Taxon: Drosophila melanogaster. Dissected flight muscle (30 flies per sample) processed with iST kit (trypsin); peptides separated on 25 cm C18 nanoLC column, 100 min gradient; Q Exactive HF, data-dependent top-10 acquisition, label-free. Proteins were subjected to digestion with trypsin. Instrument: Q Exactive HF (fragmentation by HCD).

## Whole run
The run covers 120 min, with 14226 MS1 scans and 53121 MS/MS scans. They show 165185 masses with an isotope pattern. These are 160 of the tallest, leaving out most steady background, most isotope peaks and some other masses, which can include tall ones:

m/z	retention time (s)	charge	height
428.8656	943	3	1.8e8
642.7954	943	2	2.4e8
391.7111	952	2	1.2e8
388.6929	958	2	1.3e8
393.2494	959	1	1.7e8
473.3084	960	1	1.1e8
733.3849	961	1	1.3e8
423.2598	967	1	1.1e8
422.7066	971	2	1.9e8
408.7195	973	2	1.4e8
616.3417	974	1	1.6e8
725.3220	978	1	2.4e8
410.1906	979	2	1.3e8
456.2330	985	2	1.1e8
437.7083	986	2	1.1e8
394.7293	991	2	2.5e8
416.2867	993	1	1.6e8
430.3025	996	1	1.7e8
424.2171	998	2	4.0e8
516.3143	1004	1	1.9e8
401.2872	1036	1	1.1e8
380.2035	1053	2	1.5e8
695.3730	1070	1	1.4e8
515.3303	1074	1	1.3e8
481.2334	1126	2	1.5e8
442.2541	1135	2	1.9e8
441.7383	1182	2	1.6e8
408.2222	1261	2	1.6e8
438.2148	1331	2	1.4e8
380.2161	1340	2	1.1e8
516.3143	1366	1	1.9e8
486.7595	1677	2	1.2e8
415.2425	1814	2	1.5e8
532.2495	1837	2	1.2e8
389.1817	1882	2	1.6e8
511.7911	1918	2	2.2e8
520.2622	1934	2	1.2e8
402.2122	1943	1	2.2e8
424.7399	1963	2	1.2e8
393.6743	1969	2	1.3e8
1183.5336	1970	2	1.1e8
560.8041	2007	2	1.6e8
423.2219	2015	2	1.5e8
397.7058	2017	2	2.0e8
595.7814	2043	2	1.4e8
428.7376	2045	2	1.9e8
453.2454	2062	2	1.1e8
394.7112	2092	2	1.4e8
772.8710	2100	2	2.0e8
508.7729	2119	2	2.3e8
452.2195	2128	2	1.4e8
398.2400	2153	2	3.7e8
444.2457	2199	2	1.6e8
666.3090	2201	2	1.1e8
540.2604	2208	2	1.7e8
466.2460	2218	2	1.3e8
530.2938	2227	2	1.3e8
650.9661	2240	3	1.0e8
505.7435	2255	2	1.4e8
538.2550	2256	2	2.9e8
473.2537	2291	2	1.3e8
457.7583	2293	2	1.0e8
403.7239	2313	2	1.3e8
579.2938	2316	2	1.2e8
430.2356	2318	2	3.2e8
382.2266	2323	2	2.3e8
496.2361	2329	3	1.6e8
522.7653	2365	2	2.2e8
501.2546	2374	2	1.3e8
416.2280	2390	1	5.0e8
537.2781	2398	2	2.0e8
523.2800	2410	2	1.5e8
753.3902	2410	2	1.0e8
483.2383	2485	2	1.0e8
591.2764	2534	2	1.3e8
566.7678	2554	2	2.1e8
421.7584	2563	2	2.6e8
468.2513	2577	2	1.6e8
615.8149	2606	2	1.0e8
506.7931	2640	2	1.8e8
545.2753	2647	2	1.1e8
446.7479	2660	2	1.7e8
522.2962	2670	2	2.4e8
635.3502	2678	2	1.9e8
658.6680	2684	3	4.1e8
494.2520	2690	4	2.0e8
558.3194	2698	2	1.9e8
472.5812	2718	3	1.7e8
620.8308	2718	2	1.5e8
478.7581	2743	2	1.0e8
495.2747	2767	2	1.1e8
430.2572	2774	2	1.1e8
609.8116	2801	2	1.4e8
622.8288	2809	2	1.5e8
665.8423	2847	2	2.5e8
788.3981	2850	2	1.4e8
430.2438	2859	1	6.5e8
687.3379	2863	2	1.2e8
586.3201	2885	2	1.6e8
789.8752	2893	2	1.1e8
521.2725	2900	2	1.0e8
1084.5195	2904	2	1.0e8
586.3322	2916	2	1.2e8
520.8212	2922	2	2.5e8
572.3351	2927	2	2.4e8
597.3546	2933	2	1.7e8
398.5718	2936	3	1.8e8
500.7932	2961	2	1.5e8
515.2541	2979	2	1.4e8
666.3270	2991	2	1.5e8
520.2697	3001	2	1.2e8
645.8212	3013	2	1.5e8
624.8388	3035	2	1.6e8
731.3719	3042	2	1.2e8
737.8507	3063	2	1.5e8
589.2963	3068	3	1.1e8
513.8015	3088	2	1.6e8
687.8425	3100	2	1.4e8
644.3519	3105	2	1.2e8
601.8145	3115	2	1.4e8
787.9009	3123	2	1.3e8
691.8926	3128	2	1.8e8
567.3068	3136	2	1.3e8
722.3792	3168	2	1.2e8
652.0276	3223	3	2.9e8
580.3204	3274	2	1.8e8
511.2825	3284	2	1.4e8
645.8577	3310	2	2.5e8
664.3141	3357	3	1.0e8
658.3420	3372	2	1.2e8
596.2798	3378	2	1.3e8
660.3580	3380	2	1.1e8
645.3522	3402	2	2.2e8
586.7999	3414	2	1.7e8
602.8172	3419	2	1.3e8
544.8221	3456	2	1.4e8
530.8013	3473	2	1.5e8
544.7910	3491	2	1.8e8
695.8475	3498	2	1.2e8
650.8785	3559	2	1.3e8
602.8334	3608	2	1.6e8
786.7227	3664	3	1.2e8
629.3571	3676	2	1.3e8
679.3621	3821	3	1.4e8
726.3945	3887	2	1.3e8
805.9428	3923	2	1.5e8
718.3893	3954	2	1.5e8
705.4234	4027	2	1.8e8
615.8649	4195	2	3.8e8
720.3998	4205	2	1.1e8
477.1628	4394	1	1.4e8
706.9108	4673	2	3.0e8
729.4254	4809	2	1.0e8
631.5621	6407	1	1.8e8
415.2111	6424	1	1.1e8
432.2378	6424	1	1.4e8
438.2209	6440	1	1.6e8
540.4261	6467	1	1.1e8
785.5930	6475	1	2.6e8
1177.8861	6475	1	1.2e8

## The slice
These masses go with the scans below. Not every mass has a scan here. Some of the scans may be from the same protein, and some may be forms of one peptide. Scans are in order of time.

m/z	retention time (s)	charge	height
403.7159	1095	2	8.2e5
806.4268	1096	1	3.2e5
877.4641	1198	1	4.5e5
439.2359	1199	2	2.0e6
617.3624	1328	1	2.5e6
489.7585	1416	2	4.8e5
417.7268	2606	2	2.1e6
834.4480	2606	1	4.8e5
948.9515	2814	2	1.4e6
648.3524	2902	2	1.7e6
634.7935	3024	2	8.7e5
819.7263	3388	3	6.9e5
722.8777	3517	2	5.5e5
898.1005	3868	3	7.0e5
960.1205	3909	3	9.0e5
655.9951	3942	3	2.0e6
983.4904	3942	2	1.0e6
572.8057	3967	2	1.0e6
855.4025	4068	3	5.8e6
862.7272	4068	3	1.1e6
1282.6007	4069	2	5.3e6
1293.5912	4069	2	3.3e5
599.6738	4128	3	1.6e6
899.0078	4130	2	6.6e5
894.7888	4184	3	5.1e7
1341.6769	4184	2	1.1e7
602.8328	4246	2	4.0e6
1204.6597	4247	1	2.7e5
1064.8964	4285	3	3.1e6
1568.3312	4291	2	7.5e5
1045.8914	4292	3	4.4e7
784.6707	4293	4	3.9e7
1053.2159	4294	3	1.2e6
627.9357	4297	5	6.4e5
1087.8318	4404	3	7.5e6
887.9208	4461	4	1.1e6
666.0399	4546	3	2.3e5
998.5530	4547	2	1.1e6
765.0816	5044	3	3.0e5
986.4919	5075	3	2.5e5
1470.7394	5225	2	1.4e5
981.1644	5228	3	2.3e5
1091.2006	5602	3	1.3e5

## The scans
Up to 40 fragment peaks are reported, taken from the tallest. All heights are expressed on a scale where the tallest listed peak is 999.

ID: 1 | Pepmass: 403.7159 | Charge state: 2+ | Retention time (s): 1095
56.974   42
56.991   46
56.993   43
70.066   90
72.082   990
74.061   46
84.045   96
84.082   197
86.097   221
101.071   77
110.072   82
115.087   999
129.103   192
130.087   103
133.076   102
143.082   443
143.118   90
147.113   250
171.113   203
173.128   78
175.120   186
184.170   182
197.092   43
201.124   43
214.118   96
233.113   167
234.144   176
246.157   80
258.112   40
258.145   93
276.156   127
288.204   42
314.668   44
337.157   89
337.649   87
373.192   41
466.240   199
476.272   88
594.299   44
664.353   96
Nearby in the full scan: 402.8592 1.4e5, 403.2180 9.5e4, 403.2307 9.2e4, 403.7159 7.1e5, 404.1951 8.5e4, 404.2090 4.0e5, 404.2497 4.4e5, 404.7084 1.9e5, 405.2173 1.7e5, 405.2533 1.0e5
Ranking: {"AASTSLEK": "very strong"}
Fragment assignments: 147.113 y1 | 276.156 y2 | 476.272 y4 | 664.353 y6 | 143.082 b2 | 129.103 y1-H2O | 130.087 y1-NH3 | 258.145 y2-H2O | 115.087 a2 | 74.061 imm T | 84.045 imm E-H2O | 84.082 imm K-NH3 | 86.097 imm L/I

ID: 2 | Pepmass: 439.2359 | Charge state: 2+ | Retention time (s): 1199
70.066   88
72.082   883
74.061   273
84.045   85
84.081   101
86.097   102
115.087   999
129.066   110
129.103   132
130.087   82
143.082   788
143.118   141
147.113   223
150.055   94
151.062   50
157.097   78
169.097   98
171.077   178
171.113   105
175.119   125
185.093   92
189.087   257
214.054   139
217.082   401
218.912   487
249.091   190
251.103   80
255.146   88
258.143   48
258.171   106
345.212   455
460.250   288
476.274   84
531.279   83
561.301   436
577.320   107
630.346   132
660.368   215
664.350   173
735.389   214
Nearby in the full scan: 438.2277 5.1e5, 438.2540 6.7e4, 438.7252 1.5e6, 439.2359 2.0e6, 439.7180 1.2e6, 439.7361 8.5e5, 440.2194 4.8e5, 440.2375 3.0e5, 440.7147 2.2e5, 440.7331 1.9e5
Compared with scan 1, this peptide measures about 71.04 Da heavier. Recurring here: scan 1's b2, y1, y4 and y6.
Ranking: {"AAASTSLEK": "very strong"}
Fragment assignments: 147.113 y1 | 476.274 y4 | 577.320 y5 | 664.350 y6 | 735.389 y7 | 143.082 b2 | 129.103 y1-H2O | 130.087 y1-NH3 | 258.143 y2-H2O | 115.087 a2 | 74.061 imm T | 84.045 imm E-H2O | 84.081 imm K-NH3 | 86.097 imm L/I

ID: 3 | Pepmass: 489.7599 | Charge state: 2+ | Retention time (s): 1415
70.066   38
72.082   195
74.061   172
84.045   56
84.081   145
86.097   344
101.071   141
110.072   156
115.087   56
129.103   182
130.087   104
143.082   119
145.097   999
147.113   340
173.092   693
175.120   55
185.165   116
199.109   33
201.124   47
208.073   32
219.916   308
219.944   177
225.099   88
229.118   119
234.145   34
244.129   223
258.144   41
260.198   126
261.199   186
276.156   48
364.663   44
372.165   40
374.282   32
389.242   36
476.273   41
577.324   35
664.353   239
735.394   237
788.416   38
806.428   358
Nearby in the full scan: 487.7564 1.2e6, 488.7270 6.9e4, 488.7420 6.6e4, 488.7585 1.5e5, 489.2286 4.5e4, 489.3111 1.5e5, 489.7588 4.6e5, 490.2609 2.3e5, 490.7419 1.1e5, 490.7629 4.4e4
Against scan 2, the neutral mass is about 101.05 Da heavier. Shared peaks include that scan's y1, y4, y5, y6 and y7. Shifted by that mass: that scan's b2 to 244.129 (b3 here).
Ranking: {"TAAASTSLEK": "very strong"}
Fragment assignments: 147.113 y1 | 276.156 y2 | 389.242 y3 | 476.273 y4 | 577.324 y5 | 664.353 y6 | 735.394 y7 | 806.428 y8 | 173.092 b2 | 244.129 b3 | 129.103 y1-H2O | 130.087 y1-NH3 | 258.144 y2-H2O | 788.416 y8-H2O | 74.061 a1 | 145.097 a2 | 115.087 int AA-CO | 143.082 int AA | 201.124 int SL | 84.045 imm E-H2O | 84.081 imm K-NH3 | 86.097 imm L/I

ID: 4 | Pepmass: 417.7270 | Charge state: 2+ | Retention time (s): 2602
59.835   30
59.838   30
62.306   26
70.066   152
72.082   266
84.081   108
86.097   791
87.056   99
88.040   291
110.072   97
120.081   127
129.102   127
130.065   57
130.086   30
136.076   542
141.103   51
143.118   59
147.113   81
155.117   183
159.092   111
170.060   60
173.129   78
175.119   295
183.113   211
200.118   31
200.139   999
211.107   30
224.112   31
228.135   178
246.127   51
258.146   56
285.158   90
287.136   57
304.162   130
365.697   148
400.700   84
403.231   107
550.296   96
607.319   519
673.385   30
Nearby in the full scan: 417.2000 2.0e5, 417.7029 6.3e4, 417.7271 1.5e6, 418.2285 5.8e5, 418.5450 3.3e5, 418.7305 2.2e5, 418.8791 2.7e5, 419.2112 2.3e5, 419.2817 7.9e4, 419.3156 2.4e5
Ranking: {"NLGFVER": "very strong"}
Fragment assignments: 175.119 y1 | 304.162 y2 | 403.231 y3 | 550.296 y4 | 607.319 y5 | 228.135 b2 | 285.158 b3 | 287.136 y2-NH3 | 211.107 b2-NH3 | 87.056 a1 | 200.139 a2 | 72.082 imm V | 86.097 imm L/I | 120.081 imm F

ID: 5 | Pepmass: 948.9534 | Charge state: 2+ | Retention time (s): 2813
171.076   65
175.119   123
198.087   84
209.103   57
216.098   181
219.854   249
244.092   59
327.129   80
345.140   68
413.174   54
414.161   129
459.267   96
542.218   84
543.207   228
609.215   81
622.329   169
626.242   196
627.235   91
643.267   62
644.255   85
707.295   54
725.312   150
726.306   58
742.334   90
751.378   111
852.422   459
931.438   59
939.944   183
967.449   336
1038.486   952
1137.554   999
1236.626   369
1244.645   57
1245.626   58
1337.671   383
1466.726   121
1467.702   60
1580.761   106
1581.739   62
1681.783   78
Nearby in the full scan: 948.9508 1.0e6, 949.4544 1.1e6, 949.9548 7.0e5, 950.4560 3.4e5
Ranking: {"QSTNETVVADTEYGQVR": "very strong"}
Fragment assignments: 175.119 y1 | 459.267 y4 | 622.329 y5 | 751.378 y6 | 852.422 y7 | 967.449 y8 | 1038.486 y9 | 1137.554 y10 | 1236.626 y11 | 1337.671 y12 | 1466.726 y13 | 1580.761 y14 | 216.098 b2 | 198.087 b2-H2O | 413.174 b4-H2O | 414.161 b4-NH3 | 542.218 b5-H2O | 543.207 b5-NH3 | 643.267 b6-H2O | 644.255 b6-NH3 | 742.334 b7-H2O | 939.944 p-H2O^2 | 244.092 int NE | 327.129 int TNE-H2O | 345.140 int TNE

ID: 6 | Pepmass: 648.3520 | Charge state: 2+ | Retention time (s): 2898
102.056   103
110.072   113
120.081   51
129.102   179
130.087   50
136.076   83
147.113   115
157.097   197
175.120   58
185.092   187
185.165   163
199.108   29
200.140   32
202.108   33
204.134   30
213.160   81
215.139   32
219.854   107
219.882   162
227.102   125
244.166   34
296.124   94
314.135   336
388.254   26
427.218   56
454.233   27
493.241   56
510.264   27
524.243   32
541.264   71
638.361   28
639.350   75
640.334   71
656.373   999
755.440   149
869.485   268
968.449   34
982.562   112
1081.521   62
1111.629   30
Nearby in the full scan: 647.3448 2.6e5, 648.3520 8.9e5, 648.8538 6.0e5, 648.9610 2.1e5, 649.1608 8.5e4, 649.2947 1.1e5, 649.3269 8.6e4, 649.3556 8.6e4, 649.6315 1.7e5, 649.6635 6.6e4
Ranking: {"SPELNVPGNAGLK": "very strong"}
Fragment assignments: 147.113 y1 | 388.254 y4 | 656.373 y7 | 755.440 y8 | 869.485 y9 | 982.562 y10 | 185.092 b2 | 314.135 b3 | 427.218 b4 | 541.264 b5 | 640.334 b6 | 129.102 y1-H2O | 130.087 y1-NH3 | 296.124 b3-H2O | 157.097 a2 | 639.350 p-H2O^2 | 199.108 int PE-CO | 227.102 int PE | 454.233 int PELN | 510.264 int PGNAGL | 102.056 imm E

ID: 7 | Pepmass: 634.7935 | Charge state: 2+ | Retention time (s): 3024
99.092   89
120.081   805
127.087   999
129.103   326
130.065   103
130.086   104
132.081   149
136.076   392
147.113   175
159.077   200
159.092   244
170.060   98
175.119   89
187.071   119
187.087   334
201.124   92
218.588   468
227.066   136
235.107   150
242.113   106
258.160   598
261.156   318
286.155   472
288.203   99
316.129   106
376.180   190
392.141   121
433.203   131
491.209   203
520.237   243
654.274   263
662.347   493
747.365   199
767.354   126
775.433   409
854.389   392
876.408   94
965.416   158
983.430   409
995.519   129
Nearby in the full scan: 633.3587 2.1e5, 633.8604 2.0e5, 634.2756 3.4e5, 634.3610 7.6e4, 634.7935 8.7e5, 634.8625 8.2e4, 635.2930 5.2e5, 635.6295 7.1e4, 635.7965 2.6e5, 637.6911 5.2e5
Ranking: {"VWESLYDDNK": "very strong"}
Fragment assignments: 147.113 y1 | 261.156 y2 | 376.180 y3 | 491.209 y4 | 654.274 y5 | 767.354 y6 | 854.389 y7 | 983.430 y8 | 286.155 b2 | 129.103 y1-H2O | 130.086 y1-NH3 | 965.416 y8-H2O | 258.160 a2 | 136.076 imm Y | 159.092 imm W

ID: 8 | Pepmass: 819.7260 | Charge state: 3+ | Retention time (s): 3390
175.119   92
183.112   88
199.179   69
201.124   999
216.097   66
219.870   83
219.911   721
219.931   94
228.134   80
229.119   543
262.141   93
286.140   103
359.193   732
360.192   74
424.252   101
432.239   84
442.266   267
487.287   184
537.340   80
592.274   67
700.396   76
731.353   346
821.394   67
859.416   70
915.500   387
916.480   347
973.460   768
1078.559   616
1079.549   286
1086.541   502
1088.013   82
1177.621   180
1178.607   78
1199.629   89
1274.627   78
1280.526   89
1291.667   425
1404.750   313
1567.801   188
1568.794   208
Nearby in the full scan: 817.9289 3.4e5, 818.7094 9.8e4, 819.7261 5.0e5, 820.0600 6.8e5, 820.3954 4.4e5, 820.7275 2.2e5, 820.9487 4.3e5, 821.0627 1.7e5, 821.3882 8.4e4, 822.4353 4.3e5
Ranking: {"VEGSEDC(+57.02)LYLNVYTNNVKPDK": "very strong"}
Fragment assignments: 262.141 y2 | 359.193 y3 | 487.287 y4 | 700.396 y6 | 915.500 y8 | 1078.559 y9 | 1177.621 y10 | 1291.667 y11 | 1404.750 y12 | 1567.801 y13 | 229.119 b2 | 286.140 b3 | 1274.627 y11-NH3 | 201.124 a2 | 216.097 int TN | 228.134 int LN | 1568.794 y13 iso1

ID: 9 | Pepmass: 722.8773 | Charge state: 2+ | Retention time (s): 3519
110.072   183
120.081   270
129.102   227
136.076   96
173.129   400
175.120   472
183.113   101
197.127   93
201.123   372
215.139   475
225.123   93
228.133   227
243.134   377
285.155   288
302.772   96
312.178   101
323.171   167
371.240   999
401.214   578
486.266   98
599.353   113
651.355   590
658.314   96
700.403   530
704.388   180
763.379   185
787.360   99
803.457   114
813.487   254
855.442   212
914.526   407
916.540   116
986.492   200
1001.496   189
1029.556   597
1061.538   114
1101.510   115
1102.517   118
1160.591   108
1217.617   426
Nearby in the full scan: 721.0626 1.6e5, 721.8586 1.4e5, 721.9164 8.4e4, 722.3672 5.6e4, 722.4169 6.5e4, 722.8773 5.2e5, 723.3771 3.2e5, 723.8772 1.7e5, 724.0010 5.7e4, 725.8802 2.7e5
Ranking: {"INGMDTLTIDPVR": "very strong"}
Fragment assignments: 175.120 y1 | 371.240 y3 | 486.266 y4 | 599.353 y5 | 700.403 y6 | 813.487 y7 | 914.526 y8 | 1029.556 y9 | 1160.591 y10 | 1217.617 y11 | 228.133 b2 | 285.155 b3 | 197.127 int PV | 215.139 int TL

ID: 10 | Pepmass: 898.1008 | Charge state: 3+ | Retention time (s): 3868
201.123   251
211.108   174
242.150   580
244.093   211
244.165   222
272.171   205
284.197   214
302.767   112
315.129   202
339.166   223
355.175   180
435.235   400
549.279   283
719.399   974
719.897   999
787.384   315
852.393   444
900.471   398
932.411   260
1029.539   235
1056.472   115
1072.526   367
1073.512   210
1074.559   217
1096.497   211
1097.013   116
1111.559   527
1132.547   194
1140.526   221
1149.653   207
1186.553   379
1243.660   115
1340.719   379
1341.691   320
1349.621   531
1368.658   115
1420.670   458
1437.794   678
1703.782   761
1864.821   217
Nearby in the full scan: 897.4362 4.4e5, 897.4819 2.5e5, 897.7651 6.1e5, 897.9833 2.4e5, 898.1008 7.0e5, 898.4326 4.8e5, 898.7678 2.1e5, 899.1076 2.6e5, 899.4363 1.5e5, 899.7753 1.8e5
Ranking: {"GILQSGSAIC(+57.02)PWAYNGDITHNPYR as its M+2 isotope": "very strong"}
Fragment assignments: 435.235 y3 | 549.279 y4 | 787.384 y6 | 900.471 y7 | 1072.526 y9 | 1186.553 y10 | 1349.621 y11 | 1420.670 y12 | 1703.782 y14 | 852.393 y14^2 | 932.411 y15^2 | 1096.497 y19^2 | 284.197 b3 | 355.175 int PWA

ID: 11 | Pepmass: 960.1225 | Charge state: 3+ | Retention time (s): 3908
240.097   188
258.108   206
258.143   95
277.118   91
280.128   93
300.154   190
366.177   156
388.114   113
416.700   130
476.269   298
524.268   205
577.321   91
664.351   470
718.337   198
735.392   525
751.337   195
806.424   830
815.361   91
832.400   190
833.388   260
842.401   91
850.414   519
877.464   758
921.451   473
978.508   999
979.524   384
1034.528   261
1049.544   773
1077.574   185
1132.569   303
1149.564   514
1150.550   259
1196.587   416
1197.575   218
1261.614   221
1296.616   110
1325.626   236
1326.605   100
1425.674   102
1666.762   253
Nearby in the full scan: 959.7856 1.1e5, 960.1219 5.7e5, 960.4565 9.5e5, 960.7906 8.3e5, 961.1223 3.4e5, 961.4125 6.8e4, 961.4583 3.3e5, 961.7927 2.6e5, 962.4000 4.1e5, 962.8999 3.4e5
Against scan 3, the neutral mass is about 1899.84 Da heavier. Shared peaks include scan 3's y4, y5, y6, y7 and y8.
Ranking: {"EK(+57.02)LC(+57.02)YVALDFEQEM(+15.99)ATAAASTSLEK": "moderate", "E(+57.02)KLC(+57.02)YVALDFEQEM(+15.99)ATAAASTSLEK": "very weak"}
Fragment assignments, assuming the first: 476.269 y4 | 577.321 y5 | 664.351 y6 | 735.392 y7 | 806.424 y8 | 877.464 y9 | 978.508 y10 | 1049.544 y11 | 1196.587 y12 | 1325.626 y13 | 751.337 b5 | 850.414 b6 | 921.451 b7 | 1034.528 b8 | 1149.564 b9 | 1296.616 b10 | 1425.674 b11 | 258.143 y2-H2O | 718.337 y14-H2O^2 | 832.400 b6-H2O | 833.388 b6-NH3 | 416.700 b6-H2O^2 | 240.097 int EQ-H2O | 258.108 int EQ | 277.118 int FE | 300.154 int ALD

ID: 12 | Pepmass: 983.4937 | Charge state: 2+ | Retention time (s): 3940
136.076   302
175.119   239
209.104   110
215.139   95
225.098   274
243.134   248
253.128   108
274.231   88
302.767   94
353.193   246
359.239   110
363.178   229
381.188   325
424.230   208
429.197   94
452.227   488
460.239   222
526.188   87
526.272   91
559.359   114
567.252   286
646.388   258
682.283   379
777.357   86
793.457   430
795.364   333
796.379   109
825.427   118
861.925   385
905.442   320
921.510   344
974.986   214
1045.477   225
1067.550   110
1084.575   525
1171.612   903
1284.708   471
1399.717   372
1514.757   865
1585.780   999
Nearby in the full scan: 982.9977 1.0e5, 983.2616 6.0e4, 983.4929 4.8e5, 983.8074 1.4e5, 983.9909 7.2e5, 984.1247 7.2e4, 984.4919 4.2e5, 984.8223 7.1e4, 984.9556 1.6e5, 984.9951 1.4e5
Ranking: {"GVSHADDLSYQFSSLLAR": "strong"}
Fragment assignments: 175.119 y1 | 359.239 y3 | 559.359 y5 | 646.388 y6 | 793.457 y7 | 921.510 y8 | 1084.575 y9 | 1171.612 y10 | 1284.708 y11 | 1399.717 y12 | 1514.757 y13 | 1585.780 y14 | 861.925 y15^2 | 905.442 y16^2 | 381.188 b4 | 452.227 b5 | 567.252 b6 | 682.283 b7 | 795.364 b8 | 1045.477 b10 | 1067.550 y9-NH3 | 363.178 b4-H2O | 777.357 b8-H2O | 353.193 a4 | 424.230 a5 | 974.986 p-NH3^2 | 209.104 int HA | 225.098 int SH | 136.076 imm Y

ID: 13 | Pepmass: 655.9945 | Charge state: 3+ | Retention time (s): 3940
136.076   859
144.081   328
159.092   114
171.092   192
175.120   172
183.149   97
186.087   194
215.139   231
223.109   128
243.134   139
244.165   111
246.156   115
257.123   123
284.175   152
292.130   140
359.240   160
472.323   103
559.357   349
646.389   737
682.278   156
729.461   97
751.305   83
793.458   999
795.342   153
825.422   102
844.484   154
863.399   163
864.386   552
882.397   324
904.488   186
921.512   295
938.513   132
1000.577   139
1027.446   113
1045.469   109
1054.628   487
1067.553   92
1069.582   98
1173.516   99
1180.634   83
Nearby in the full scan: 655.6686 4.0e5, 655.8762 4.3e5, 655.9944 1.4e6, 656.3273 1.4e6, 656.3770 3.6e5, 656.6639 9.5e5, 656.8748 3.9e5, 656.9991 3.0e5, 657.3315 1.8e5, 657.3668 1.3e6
Same neutral mass as scan 12, in a different charge state and at about the same time. The peaks in common include that scan's b7, b10, y1, y3, y5, y6, y7 and y8.
Ranking: {"GVSHADDLSYQFSSLLAR": "very strong"}
Fragment assignments: 175.120 y1 | 246.156 y2 | 359.240 y3 | 472.323 y4 | 559.357 y5 | 646.389 y6 | 793.458 y7 | 921.512 y8 | 682.278 b7 | 882.397 b9 | 1045.469 b10 | 1173.516 b11 | 904.488 y8-NH3 | 1067.553 y9-NH3 | 864.386 b9-H2O | 1027.446 b10-H2O | 292.130 int YQ | 136.076 imm Y

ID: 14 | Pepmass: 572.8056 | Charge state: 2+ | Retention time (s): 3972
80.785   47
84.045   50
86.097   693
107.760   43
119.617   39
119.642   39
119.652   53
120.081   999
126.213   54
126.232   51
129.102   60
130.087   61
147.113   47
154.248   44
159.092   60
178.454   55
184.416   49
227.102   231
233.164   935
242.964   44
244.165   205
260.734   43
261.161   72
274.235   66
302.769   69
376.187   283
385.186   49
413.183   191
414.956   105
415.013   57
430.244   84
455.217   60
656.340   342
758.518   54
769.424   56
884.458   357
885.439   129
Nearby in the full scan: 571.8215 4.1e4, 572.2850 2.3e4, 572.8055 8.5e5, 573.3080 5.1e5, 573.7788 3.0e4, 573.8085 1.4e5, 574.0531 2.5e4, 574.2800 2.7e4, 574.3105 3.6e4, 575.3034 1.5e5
Ranking: {"FIDLPEWPK": "very strong"}
Fragment assignments: 147.113 y1 | 244.165 y2 | 430.244 y3 | 656.340 y5 | 769.424 y6 | 884.458 y7 | 261.161 b2 | 376.187 b3 | 129.102 y1-H2O | 130.087 y1-NH3 | 233.164 a2 | 227.102 int PE | 413.183 int PEW | 455.217 int DLPE | 84.045 imm E-H2O | 86.097 imm L/I | 120.081 imm F | 159.092 imm W

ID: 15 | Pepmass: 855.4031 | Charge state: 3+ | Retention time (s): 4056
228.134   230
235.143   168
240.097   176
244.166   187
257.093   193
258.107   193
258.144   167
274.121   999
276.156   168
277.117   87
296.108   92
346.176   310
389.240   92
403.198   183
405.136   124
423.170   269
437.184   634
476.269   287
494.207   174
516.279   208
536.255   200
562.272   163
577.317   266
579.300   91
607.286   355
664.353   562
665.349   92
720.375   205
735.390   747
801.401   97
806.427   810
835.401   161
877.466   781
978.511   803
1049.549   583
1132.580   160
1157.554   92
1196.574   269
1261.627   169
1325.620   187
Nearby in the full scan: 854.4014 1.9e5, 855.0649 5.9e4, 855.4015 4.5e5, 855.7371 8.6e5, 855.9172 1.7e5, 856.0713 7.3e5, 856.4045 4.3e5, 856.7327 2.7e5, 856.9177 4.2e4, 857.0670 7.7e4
Relative to scan 3, the neutral mass is about 1585.68 Da heavier. Shared peaks include scan 3's y2, y3, y4, y5, y6, y7 and y8.
Ranking: {"LC(+57.02)YVALDFEQEM(+15.99)ATAAASTSLEK": "very strong"}
Fragment assignments: 276.156 y2 | 389.240 y3 | 476.269 y4 | 577.317 y5 | 664.353 y6 | 735.390 y7 | 806.427 y8 | 877.466 y9 | 978.511 y10 | 1049.549 y11 | 1196.574 y12 | 1325.620 y13 | 274.121 b2 | 437.184 b3 | 536.255 b4 | 607.286 b5 | 720.375 b6 | 835.401 b7 | 258.144 y2-H2O | 516.279 y11-H2O^2 | 1132.580 y12-CH4SO | 1261.627 y13-CH4SO | 579.300 a5 | 240.097 int EQ-H2O | 258.107 int EQ | 277.117 int FE | 423.170 int C(+57.02)YV | 494.207 int C(+57.02)YVA

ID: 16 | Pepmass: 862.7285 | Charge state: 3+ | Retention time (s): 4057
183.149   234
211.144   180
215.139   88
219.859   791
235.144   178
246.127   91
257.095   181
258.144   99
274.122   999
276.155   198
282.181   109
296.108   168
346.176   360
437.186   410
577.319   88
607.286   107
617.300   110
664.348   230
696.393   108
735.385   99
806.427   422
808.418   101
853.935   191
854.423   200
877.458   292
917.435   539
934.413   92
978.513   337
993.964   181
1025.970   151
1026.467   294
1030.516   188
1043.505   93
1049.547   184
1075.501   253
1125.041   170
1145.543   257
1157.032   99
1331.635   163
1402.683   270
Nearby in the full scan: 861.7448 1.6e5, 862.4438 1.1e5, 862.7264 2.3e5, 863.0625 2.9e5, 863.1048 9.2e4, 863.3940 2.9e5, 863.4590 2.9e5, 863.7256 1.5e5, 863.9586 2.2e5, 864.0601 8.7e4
Relative to scan 15, the neutral mass is about 21.98 Da heavier. The peaks in common include scan 15's y2, y5, y6, y7, y8, y9, y10 and y11.
Ranking: {"LC(+57.02)YVALDFEQEM(+15.99)ATAAASTSLEK plus a sodium ion in place of a proton (+21.982 Da), site not determined": "strong"}
Fragment assignments: 276.155 y2 | 577.319 y5 | 664.348 y6 | 735.385 y7 | 806.427 y8 | 877.458 y9 | 978.513 y10 | 1049.547 y11 | 1025.970 y19^2 | 1075.501 y20^2 | 1157.032 y21^2 | 274.122 b2 | 437.186 b3 | 607.286 b5 | 258.144 y2-H2O | 993.964 y19-CH4SO^2 | 1043.505 y20-CH4SO^2 | 246.127 a2 | 1026.467 y19^2 iso1

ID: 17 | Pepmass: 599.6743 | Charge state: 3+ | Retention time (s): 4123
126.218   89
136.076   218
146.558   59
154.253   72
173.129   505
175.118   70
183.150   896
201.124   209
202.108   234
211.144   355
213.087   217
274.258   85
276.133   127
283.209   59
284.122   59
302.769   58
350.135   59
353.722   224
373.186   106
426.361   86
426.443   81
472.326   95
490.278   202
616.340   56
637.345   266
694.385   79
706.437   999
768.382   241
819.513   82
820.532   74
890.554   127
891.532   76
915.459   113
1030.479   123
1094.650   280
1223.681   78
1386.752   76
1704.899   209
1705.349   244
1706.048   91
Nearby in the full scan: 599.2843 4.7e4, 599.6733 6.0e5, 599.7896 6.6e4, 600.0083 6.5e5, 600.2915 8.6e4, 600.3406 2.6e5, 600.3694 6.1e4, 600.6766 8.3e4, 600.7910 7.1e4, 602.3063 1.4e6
Ranking: {"TVPIYEGFALPHAILR": "very strong"}
Fragment assignments: 175.118 y1 | 472.326 y4 | 706.437 y6 | 353.722 y6^2 | 819.513 y7 | 890.554 y8 | 1094.650 y10 | 1223.681 y11 | 1386.752 y12 | 201.124 b2 | 173.129 a2 | 183.150 int PI-CO | 211.144 int PI | 276.133 int GFA | 350.135 int YEG | 136.076 imm Y

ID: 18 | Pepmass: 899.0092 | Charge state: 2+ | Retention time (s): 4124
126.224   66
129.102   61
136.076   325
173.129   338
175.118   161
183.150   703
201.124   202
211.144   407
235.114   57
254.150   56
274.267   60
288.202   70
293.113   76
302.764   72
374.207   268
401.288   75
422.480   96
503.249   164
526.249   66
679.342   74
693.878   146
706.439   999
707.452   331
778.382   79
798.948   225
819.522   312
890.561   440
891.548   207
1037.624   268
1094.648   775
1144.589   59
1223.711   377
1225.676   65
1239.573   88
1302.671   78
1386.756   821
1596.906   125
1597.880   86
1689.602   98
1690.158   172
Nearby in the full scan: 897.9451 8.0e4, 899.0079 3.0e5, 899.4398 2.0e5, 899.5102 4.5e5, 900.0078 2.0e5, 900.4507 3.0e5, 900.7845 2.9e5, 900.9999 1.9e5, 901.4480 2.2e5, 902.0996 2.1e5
Same neutral mass as scan 17, in a different charge state and at about the same time. Shared peaks include that scan's b2, y1, y6, y7, y8, y10 and y12.
Ranking: {"TVPIYEGFALPHAILR": "very strong"}
Fragment assignments: 175.118 y1 | 288.202 y2 | 401.288 y3 | 706.439 y6 | 819.522 y7 | 890.561 y8 | 1037.624 y9 | 1094.648 y10 | 1386.756 y12 | 693.878 y12^2 | 1596.906 y14 | 798.948 y14^2 | 201.124 b2 | 173.129 a2 | 183.150 int PI-CO | 211.144 int PI | 293.113 int YE | 374.207 int PIY | 503.249 int PIYE | 136.076 imm Y

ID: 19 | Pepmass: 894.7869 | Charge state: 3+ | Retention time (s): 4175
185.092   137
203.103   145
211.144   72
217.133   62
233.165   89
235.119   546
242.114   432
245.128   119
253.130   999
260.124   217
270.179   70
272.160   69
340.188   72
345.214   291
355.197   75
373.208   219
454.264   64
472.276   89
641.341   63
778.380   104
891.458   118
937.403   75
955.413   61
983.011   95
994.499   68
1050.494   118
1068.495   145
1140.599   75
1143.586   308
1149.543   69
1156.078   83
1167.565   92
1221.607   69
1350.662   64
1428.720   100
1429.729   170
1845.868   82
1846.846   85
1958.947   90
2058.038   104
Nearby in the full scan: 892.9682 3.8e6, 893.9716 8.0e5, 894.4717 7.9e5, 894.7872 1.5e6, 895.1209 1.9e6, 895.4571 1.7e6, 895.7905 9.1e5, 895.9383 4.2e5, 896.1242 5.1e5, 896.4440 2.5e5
Ranking: {"TTGIVLDSGDGVSHTVPIYEGFALPH": "strong"}
Fragment assignments: 253.130 y2 | 641.341 y6 | 1143.586 y10 | 203.103 b2 | 260.124 b3 | 373.208 b4 | 472.276 b5 | 235.119 y2-H2O | 185.092 b2-H2O | 242.114 b3-H2O | 355.197 b4-H2O | 454.264 b5-H2O | 345.214 a4 | 211.144 int PI | 270.179 int GIV | 272.160 int TGI

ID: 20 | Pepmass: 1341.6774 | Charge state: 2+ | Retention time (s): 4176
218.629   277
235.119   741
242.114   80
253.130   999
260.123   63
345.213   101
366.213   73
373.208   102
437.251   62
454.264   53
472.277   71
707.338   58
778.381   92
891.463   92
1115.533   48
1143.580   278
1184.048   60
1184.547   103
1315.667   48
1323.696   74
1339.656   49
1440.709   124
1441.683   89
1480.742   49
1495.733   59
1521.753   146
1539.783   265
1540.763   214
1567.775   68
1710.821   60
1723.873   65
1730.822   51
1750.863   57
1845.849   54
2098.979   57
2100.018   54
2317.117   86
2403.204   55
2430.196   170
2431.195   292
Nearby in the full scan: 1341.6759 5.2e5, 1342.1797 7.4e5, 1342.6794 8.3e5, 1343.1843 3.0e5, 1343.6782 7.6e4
Same neutral mass as scan 19, at another charge and at about the same time. Shared peaks include that scan's b3, b4, b5, y2 and y10.
Ranking: {"TTGIVLDSGDGVSHTVPIYEGFALPH": "strong"}
Fragment assignments: 253.130 y2 | 366.213 y3 | 437.251 y4 | 1143.580 y10 | 1480.742 y13 | 1567.775 y14 | 1723.873 y16 | 260.123 b3 | 373.208 b4 | 472.277 b5 | 1339.656 b14 | 1440.709 b15 | 1539.783 b16 | 2317.117 b23 | 2430.196 b24 | 235.119 y2-H2O | 242.114 b3-H2O | 454.264 b5-H2O | 1521.753 b16-H2O | 345.213 a4 | 707.338 int PIYEGF | 2431.195 b24 iso1

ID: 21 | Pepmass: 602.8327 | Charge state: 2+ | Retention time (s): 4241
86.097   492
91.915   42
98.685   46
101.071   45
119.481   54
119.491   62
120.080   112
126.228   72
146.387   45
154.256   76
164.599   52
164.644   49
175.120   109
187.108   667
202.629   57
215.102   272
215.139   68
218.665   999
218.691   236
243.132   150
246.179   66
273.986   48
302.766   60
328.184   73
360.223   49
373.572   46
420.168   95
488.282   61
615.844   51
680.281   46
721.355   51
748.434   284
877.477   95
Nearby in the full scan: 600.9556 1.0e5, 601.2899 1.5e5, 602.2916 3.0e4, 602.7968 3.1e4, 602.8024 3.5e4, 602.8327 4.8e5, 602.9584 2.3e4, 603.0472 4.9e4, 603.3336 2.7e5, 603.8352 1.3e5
Ranking: {"DVLEFLQNVK": "very strong"}
Fragment assignments: 246.179 y2 | 360.223 y3 | 488.282 y4 | 748.434 y6 | 877.477 y7 | 215.102 b2 | 328.184 b3 | 187.108 a2 | 215.139 int LE-CO | 243.132 int LE | 86.097 imm L/I | 101.071 imm Q | 120.080 imm F

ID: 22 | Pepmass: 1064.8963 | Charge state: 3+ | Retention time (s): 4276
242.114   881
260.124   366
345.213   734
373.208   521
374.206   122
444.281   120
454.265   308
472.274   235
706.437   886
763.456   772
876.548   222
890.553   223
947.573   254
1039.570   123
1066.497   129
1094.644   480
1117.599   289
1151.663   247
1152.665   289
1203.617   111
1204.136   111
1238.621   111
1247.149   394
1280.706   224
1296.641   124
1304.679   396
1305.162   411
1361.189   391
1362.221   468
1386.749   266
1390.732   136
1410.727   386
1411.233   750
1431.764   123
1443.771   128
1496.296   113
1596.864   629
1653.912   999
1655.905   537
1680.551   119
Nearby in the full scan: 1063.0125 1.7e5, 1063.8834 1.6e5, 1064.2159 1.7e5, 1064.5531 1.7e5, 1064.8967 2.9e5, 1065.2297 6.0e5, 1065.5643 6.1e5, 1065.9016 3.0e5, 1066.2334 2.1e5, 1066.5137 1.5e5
Relative to scan 20, this peptide measures about 510.33 Da heavier. Recurring here: scan 20's b3, b4 and b5. Shifted by that mass: scan 20's y2 to 763.456 (y6 here), y3 to 876.548 (y7 here), y4 to 947.573 (y8 here), y10 to 1653.912 (y14 here).
Ranking: {"TTGIVLDSGDGVSHTVPIYEGFALPH(+57.02)AILR": "moderate"}
Fragment assignments: 763.456 y6 | 876.548 y7 | 947.573 y8 | 1094.644 y9 | 1151.663 y10 | 1280.706 y11 | 1443.771 y12 | 1653.912 y14 | 1039.570 y18^2 | 1117.599 y20^2 | 1203.617 y22^2 | 1247.149 y23^2 | 1304.679 y24^2 | 1410.727 y26^2 | 260.124 b3 | 373.208 b4 | 472.274 b5 | 1361.189 b26^2 | 1238.621 y23-NH3^2 | 242.114 b3-H2O | 454.265 b5-H2O | 345.213 a4 | 444.281 a5 | 374.206 int PIY | 1152.665 y10 iso1 | 1411.233 y26^2 iso1

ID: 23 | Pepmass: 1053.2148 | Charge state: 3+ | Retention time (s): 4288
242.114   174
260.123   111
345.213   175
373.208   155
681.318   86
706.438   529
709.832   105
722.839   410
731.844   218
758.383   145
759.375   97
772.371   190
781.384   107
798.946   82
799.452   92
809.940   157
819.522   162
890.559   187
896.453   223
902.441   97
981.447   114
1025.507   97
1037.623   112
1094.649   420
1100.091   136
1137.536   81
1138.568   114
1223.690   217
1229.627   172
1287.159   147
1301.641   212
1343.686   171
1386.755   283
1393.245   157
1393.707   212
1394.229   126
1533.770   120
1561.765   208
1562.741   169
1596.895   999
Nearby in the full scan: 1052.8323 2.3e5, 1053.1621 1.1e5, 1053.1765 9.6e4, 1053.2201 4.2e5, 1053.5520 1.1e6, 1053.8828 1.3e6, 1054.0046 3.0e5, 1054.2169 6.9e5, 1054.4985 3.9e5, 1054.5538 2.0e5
Compared with scan 18, the neutral mass is about 1360.62 Da heavier. Recurring here: that scan's y6, y7, y8, y9, y10, y12, y14 and y14^2. Moved by the same mass: scan 18's b2 to 1561.765 (b16 here).
Ranking: {"TTGIVLDSGDGVSHTVPIYEGFALPHAILR with a sodium ion in place of a proton (+21.982 Da) (unlocalised)": "strong"}
Fragment assignments: 706.438 y6 | 819.522 y7 | 890.559 y8 | 1037.623 y9 | 1094.649 y10 | 1223.690 y11 | 1386.755 y12 | 1596.895 y14 | 798.946 y14^2 | 1229.627 y23^2 | 1287.159 y24^2 | 1393.245 y26^2 | 260.123 b3 | 373.208 b4 | 981.447 b10 | 1137.536 b12 | 681.318 b14^2 | 731.844 b15^2 | 1561.765 b16 | 781.384 b16^2 | 1343.686 b26^2 | 345.213 y6-NH3^2 | 242.114 b3-H2O | 722.839 b15-H2O^2 | 772.371 b16-H2O^2 | 799.452 y14^2 iso1

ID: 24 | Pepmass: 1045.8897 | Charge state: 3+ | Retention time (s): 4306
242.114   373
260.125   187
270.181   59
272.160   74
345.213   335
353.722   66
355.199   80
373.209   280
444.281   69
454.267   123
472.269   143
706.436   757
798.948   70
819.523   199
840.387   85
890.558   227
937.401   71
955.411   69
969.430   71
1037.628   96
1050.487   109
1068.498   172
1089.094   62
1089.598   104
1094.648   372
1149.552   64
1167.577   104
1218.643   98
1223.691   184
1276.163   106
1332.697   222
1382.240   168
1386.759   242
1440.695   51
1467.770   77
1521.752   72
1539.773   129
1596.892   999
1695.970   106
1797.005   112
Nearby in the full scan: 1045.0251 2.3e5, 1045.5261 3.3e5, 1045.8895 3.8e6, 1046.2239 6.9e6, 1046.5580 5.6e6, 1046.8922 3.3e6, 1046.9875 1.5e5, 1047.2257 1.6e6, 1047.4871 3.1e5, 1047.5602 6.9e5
Against scan 23, the neutral mass is about 21.98 Da lighter. The peaks in common include scan 23's y7, y8, y9, y10, y11, y12, y14 and y14^2. Moved by the same mass, divided by the ion's charge: that scan's b16 to 1539.773, y23^2 to 1218.643, y24^2 to 1276.163, y26^2 to 1382.240.
Ranking: {"TTGIVLDSGDGVSHTVPIYEGFALPHAILR": "very strong"}
Fragment assignments: 706.436 y6 | 353.722 y6^2 | 819.523 y7 | 890.558 y8 | 1037.628 y9 | 1094.648 y10 | 1223.691 y11 | 1386.759 y12 | 1596.892 y14 | 798.948 y14^2 | 1695.970 y15 | 1797.005 y16 | 1089.094 y20^2 | 1218.643 y23^2 | 1276.163 y24^2 | 1332.697 y25^2 | 1382.240 y26^2 | 260.125 b3 | 373.209 b4 | 1440.695 b15 | 1539.773 b16 | 345.213 y6-NH3^2 | 242.114 b3-H2O | 355.199 b4-H2O | 454.267 b5-H2O | 1521.752 b16-H2O | 270.181 int GIV | 272.160 int TGI | 1089.598 y20^2 iso1

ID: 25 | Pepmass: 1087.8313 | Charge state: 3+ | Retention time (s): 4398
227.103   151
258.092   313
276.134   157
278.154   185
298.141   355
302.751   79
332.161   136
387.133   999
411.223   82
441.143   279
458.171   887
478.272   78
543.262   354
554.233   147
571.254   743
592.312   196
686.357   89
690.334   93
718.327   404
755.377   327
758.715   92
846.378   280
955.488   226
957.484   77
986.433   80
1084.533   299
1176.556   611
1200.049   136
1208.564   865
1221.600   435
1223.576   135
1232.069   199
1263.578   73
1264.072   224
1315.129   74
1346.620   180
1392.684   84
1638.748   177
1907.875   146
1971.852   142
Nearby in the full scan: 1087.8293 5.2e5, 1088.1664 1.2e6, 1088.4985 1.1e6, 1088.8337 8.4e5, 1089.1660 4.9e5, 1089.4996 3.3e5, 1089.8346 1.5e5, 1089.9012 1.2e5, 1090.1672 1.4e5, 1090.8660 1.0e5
Ranking: {"C(+57.02)PEALFQPSFLGM(+15.99)ESC(+57.02)GIHETVYNSIMK": "very strong"}
Fragment assignments: 278.154 y2 | 478.272 y4 | 592.312 y5 | 755.377 y6 | 955.488 y8 | 1084.533 y9 | 1221.600 y10 | 1638.748 y14 | 1971.852 y17 | 986.433 y17^2 | 1208.564 y21^2 | 258.092 b2 | 387.133 b3 | 458.171 b4 | 571.254 b5 | 718.327 b6 | 846.378 b7 | 1176.556 y21-CH4SO^2 | 1200.049 y21-NH3^2 | 1263.578 y22-H2O^2 | 1264.072 y22-NH3^2 | 543.262 a5 | 227.103 int PE | 276.134 int FQ | 298.141 int PEA | 332.161 int PSF | 411.223 int PEAL

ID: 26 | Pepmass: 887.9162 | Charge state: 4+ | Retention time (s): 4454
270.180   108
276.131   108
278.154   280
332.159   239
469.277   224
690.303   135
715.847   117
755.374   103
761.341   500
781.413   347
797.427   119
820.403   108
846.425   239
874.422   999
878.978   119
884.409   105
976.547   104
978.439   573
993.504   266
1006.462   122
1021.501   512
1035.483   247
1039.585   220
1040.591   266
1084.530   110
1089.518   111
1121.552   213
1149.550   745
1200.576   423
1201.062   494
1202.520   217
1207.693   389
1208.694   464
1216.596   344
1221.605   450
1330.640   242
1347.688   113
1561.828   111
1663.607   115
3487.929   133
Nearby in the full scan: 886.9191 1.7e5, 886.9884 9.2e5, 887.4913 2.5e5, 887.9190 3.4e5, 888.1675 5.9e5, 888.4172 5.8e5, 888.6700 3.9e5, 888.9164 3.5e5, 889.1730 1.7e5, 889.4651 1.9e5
Relative to scan 25, the neutral mass is about 287.16 Da heavier. Shared peaks include that scan's y2, y6, y9 and y10.
Ranking: {"FRC(+57.02)PEALFQPSFLGMESC(+57.02)GIHETVYNSIMK": "strong"}
Fragment assignments: 278.154 y2 | 755.374 y6 | 1084.530 y9 | 1221.605 y10 | 884.409 y15^2 | 978.439 y17^2 | 1200.576 y21^2 | 690.303 b5 | 761.341 b6 | 874.422 b7 | 1021.501 b8 | 1149.550 b9 | 846.425 a7 | 993.504 a8 | 1121.552 a9 | 332.159 int PSF

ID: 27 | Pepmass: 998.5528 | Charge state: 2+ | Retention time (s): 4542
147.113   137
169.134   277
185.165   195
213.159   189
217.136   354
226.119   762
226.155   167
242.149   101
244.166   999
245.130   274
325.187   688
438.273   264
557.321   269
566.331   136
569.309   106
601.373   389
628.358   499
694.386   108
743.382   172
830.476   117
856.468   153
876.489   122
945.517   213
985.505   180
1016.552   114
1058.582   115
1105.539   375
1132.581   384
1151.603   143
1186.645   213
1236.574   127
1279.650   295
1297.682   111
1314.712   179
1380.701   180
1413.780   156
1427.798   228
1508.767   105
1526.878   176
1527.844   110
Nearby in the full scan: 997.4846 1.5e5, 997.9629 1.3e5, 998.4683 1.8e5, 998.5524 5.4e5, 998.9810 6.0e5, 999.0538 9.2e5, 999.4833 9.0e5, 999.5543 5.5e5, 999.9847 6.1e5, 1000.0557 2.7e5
Ranking: {"LMPQVLQQLDAGTPFIPK": "very strong"}
Fragment assignments: 147.113 y1 | 244.166 y2 | 601.373 y5 | 830.476 y8 | 945.517 y9 | 1058.582 y10 | 1186.645 y11 | 1314.712 y12 | 1427.798 y13 | 1526.878 y14 | 876.489 y16^2 | 245.130 b2 | 569.309 b5 | 226.155 y2-H2O | 1297.682 y12-NH3 | 217.136 a2 | 325.187 int PQV | 438.273 int PQVL | 566.331 int PQVLQ | 694.386 int PQVLQQ
Probable co-eluting peptide: IMEDQTFFELDAPVWR, 2+, precursor 998.98. Ions: 557.321 y4 | 628.358 y5 | 743.382 y6 | 856.468 y7 | 985.505 y8 | 1132.581 y9 | 1279.650 y10 | 1380.701 y11

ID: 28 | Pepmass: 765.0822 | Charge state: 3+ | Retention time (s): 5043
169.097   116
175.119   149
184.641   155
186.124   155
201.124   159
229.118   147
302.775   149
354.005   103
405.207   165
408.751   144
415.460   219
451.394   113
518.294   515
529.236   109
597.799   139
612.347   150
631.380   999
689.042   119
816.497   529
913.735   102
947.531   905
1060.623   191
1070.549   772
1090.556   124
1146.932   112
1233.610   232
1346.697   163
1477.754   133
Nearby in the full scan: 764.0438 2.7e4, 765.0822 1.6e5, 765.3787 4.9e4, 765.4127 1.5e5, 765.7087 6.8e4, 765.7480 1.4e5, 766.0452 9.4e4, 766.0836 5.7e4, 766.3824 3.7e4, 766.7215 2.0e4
Ranking: {"LDLAGRDLTDYLMK(+57.02)ILTER": "strong"}
Fragment assignments: 175.119 y1 | 405.207 y3 | 518.294 y4 | 631.380 y5 | 816.497 y6 | 408.751 y6^2 | 947.531 y7 | 1060.623 y8 | 612.347 y9^2 | 689.042 y17^3 | 1090.556 y18^2 | 229.118 b2 | 1070.549 b10 | 1233.610 b11 | 1346.697 b12 | 1477.754 b13 | 201.124 a2

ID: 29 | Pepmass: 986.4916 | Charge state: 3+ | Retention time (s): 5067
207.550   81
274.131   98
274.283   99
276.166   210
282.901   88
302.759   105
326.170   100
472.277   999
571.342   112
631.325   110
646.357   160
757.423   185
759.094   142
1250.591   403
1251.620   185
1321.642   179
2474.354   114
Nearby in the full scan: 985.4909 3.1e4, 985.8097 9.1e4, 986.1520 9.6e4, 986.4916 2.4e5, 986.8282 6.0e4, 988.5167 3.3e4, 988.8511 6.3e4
Ranking: {"TAWSNSIPM(+15.99)FIGNTSYEGLLWVPEVK as its M+2 isotope": "very weak", "TAWSN(+0.98)SIPM(+15.99)FIGNTSYEGLLWVPEVK as its M+1 isotope": "very weak", "TAWSNSIPM(+15.99)FIGN(+0.98)TSYEGLLWVPEVK as its M+1 isotope": "very weak"}
Fragment assignments, assuming the first: 472.277 y4 | 571.342 y5 | 757.423 y6 | 1321.642 b12 | 326.170 int VPE

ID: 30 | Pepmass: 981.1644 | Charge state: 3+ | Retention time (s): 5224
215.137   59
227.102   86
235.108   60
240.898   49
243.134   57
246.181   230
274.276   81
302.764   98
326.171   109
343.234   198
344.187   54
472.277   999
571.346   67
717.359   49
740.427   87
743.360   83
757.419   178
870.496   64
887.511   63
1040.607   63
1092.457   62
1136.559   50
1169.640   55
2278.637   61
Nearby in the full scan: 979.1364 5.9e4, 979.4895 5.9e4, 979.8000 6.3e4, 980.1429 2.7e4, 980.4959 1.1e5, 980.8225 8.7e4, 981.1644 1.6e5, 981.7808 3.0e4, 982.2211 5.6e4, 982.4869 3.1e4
Ranking: {"TAWSNSIPMFIGNTSYEGLLWVPEVK as its M+2 isotope": "strong"}
Fragment assignments: 246.181 y2 | 472.277 y4 | 571.346 y5 | 757.419 y6 | 870.496 y7 | 1040.607 y9 | 1169.640 y10 | 227.102 int PE | 326.171 int VPE

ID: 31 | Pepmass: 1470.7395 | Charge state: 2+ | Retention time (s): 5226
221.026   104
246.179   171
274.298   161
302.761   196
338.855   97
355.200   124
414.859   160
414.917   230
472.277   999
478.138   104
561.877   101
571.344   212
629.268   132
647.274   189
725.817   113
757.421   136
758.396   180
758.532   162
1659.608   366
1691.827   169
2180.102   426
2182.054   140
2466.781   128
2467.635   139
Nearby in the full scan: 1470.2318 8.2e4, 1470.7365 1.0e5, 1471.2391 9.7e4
Ranking: {"TAWSNSIPMFIGNTSYEGLLWVPEVK as its M+1 isotope": "weak"}
Fragment assignments: 246.179 y2 | 472.277 y4 | 571.344 y5 | 757.421 y6 | 2180.102 y19 | 647.274 b6 | 629.268 b6-H2O

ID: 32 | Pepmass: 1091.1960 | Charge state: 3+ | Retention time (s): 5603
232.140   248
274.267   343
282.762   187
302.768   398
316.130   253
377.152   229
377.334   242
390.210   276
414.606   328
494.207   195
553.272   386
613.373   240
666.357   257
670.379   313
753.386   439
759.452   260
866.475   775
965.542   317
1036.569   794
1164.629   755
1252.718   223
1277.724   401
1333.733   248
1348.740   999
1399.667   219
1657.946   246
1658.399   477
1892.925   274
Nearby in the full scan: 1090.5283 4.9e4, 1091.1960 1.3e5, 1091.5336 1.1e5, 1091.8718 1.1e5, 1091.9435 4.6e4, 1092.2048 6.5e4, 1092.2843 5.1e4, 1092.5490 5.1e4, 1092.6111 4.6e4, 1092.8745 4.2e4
Ranking: {"M(+15.99)TQIM(+15.99)FETFNSPAMYVAIQAVLSLYASGR": "weak", "M(+15.99)TQIMFETFNSPAM(+15.99)YVAIQAVLSLYASGR": "very weak", "MTQIM(+15.99)FETFNSPAM(+15.99)YVAIQAVLSLYASGR": "very weak"}
Fragment assignments, assuming the first: 232.140 y2 | 390.210 y4 | 553.272 y5 | 666.357 y6 | 753.386 y7 | 866.475 y8 | 965.542 y9 | 1036.569 y10 | 1164.629 y11 | 1277.724 y12 | 1348.740 y13 | 377.152 b3

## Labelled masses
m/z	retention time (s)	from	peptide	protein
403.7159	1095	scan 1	AASTSLEK	Act88F (or a close relative)
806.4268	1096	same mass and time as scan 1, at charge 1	AASTSLEK	Act88F (or a close relative)
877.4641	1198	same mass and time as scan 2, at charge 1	AAASTSLEK	Act88F (or a close relative)
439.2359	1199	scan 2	AAASTSLEK	Act88F (or a close relative)
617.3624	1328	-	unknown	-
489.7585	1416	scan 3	TAAASTSLEK	Act88F (or a close relative)
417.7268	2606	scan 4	NLGFVER	alpha-Est7
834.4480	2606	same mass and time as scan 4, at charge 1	NLGFVER	alpha-Est7
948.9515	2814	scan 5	QSTNETVVADTEYGQVR	alpha-Est7
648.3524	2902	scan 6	SPELNVPGNAGLK	alpha-Est7
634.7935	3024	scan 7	VWESLYDDNK	alpha-Est7
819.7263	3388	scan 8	VEGSEDC(+57.02)LYLNVYTNNVKPDK	alpha-Est7
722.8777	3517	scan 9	INGMDTLTIDPVR	alpha-Est7
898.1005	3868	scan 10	GILQSGSAIC(+57.02)PWAYNGDITHNPYR as its M+2 isotope	alpha-Est7
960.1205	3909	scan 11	EK(+57.02)LC(+57.02)YVALDFEQEM(+15.99)ATAAASTSLEK (uncertain)	Act88F (or a close relative), if the peptide is right
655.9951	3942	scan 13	GVSHADDLSYQFSSLLAR	alpha-Est7
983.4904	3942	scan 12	GVSHADDLSYQFSSLLAR	alpha-Est7
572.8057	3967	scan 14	FIDLPEWPK	alpha-Est7
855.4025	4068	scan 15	LC(+57.02)YVALDFEQEM(+15.99)ATAAASTSLEK	Act88F (or a close relative)
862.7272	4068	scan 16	LC(+57.02)YVALDFEQEM(+15.99)ATAAASTSLEK with a sodium ion in place of a proton (+21.982 Da) (unlocalised)	Act88F (or a close relative)
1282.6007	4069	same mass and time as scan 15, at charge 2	LC(+57.02)YVALDFEQEM(+15.99)ATAAASTSLEK	Act88F (or a close relative)
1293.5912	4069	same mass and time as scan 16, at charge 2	LC(+57.02)YVALDFEQEM(+15.99)ATAAASTSLEK and a sodium ion in place of a proton (+21.982 Da), position not fixed by the fragments	Act88F (or a close relative)
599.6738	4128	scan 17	TVPIYEGFALPHAILR	Act88F
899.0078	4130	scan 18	TVPIYEGFALPHAILR	Act88F
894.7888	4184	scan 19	TTGIVLDSGDGVSHTVPIYEGFALPH	Act88F
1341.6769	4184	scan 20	TTGIVLDSGDGVSHTVPIYEGFALPH	Act88F
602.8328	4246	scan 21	DVLEFLQNVK	alpha-Est7
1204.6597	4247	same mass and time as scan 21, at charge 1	DVLEFLQNVK	alpha-Est7
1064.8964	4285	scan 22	TTGIVLDSGDGVSHTVPIYEGFALPH(+57.02)AILR (uncertain)	Act88F, if the peptide is right
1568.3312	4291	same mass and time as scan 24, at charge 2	TTGIVLDSGDGVSHTVPIYEGFALPHAILR	Act88F
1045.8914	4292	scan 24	TTGIVLDSGDGVSHTVPIYEGFALPHAILR	Act88F
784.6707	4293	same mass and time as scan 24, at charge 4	TTGIVLDSGDGVSHTVPIYEGFALPHAILR	Act88F
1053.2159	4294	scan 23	TTGIVLDSGDGVSHTVPIYEGFALPHAILR with a sodium ion in place of a proton (+21.982 Da) (unlocalised)	Act88F
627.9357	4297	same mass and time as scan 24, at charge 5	TTGIVLDSGDGVSHTVPIYEGFALPHAILR	Act88F
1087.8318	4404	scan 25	C(+57.02)PEALFQPSFLGM(+15.99)ESC(+57.02)GIHETVYNSIMK	Act88F
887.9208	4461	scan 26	FRC(+57.02)PEALFQPSFLGMESC(+57.02)GIHETVYNSIMK	Act88F
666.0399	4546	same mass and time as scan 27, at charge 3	LMPQVLQQLDAGTPFIPK	alpha-Est7
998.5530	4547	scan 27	LMPQVLQQLDAGTPFIPK	alpha-Est7
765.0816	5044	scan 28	LDLAGRDLTDYLMK(+57.02)ILTER	Act88F (or a close relative)
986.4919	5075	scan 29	TAWSNSIPM(+15.99)FIGNTSYEGLLWVPEVK as its M+2 isotope (only a guess)	alpha-Est7, if the peptide is right
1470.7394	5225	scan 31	TAWSNSIPMFIGNTSYEGLLWVPEVK as its M+1 isotope (uncertain)	alpha-Est7, if the peptide is right
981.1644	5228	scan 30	TAWSNSIPMFIGNTSYEGLLWVPEVK as its M+2 isotope	alpha-Est7
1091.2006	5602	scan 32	M(+15.99)TQIM(+15.99)FETFNSPAMYVAIQAVLSLYASGR (site uncertain)	Act88F (or a close relative)

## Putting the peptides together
- Scans 1, 2, 3, 15, 16, 17, 18, 19, 20, 23, 24, 25, 26, 28 and 32: 11 peptides of Actin, indirect flight muscle (Act88F, P83967). These scans cover residues 120-197, 217-239 and 256-285 of its 376 residues. 6 of the peptides could also come from a close relative. Scans 11 and 22 may belong here too.
- Scans 4, 5, 6, 7, 8, 9, 10, 12, 13, 14, 21, 27 and 30: 12 peptides of Carboxylic ester hydrolase (alpha-Est7, Q9VIB5). These scans cover residues 4-10, 27-43, 105-125, 177-189, 240-263, 278-287, 336-379, 469-486, 519-531, 548-556 and 559-568 of its 572 residues. Scans 29 and 31 may belong here too.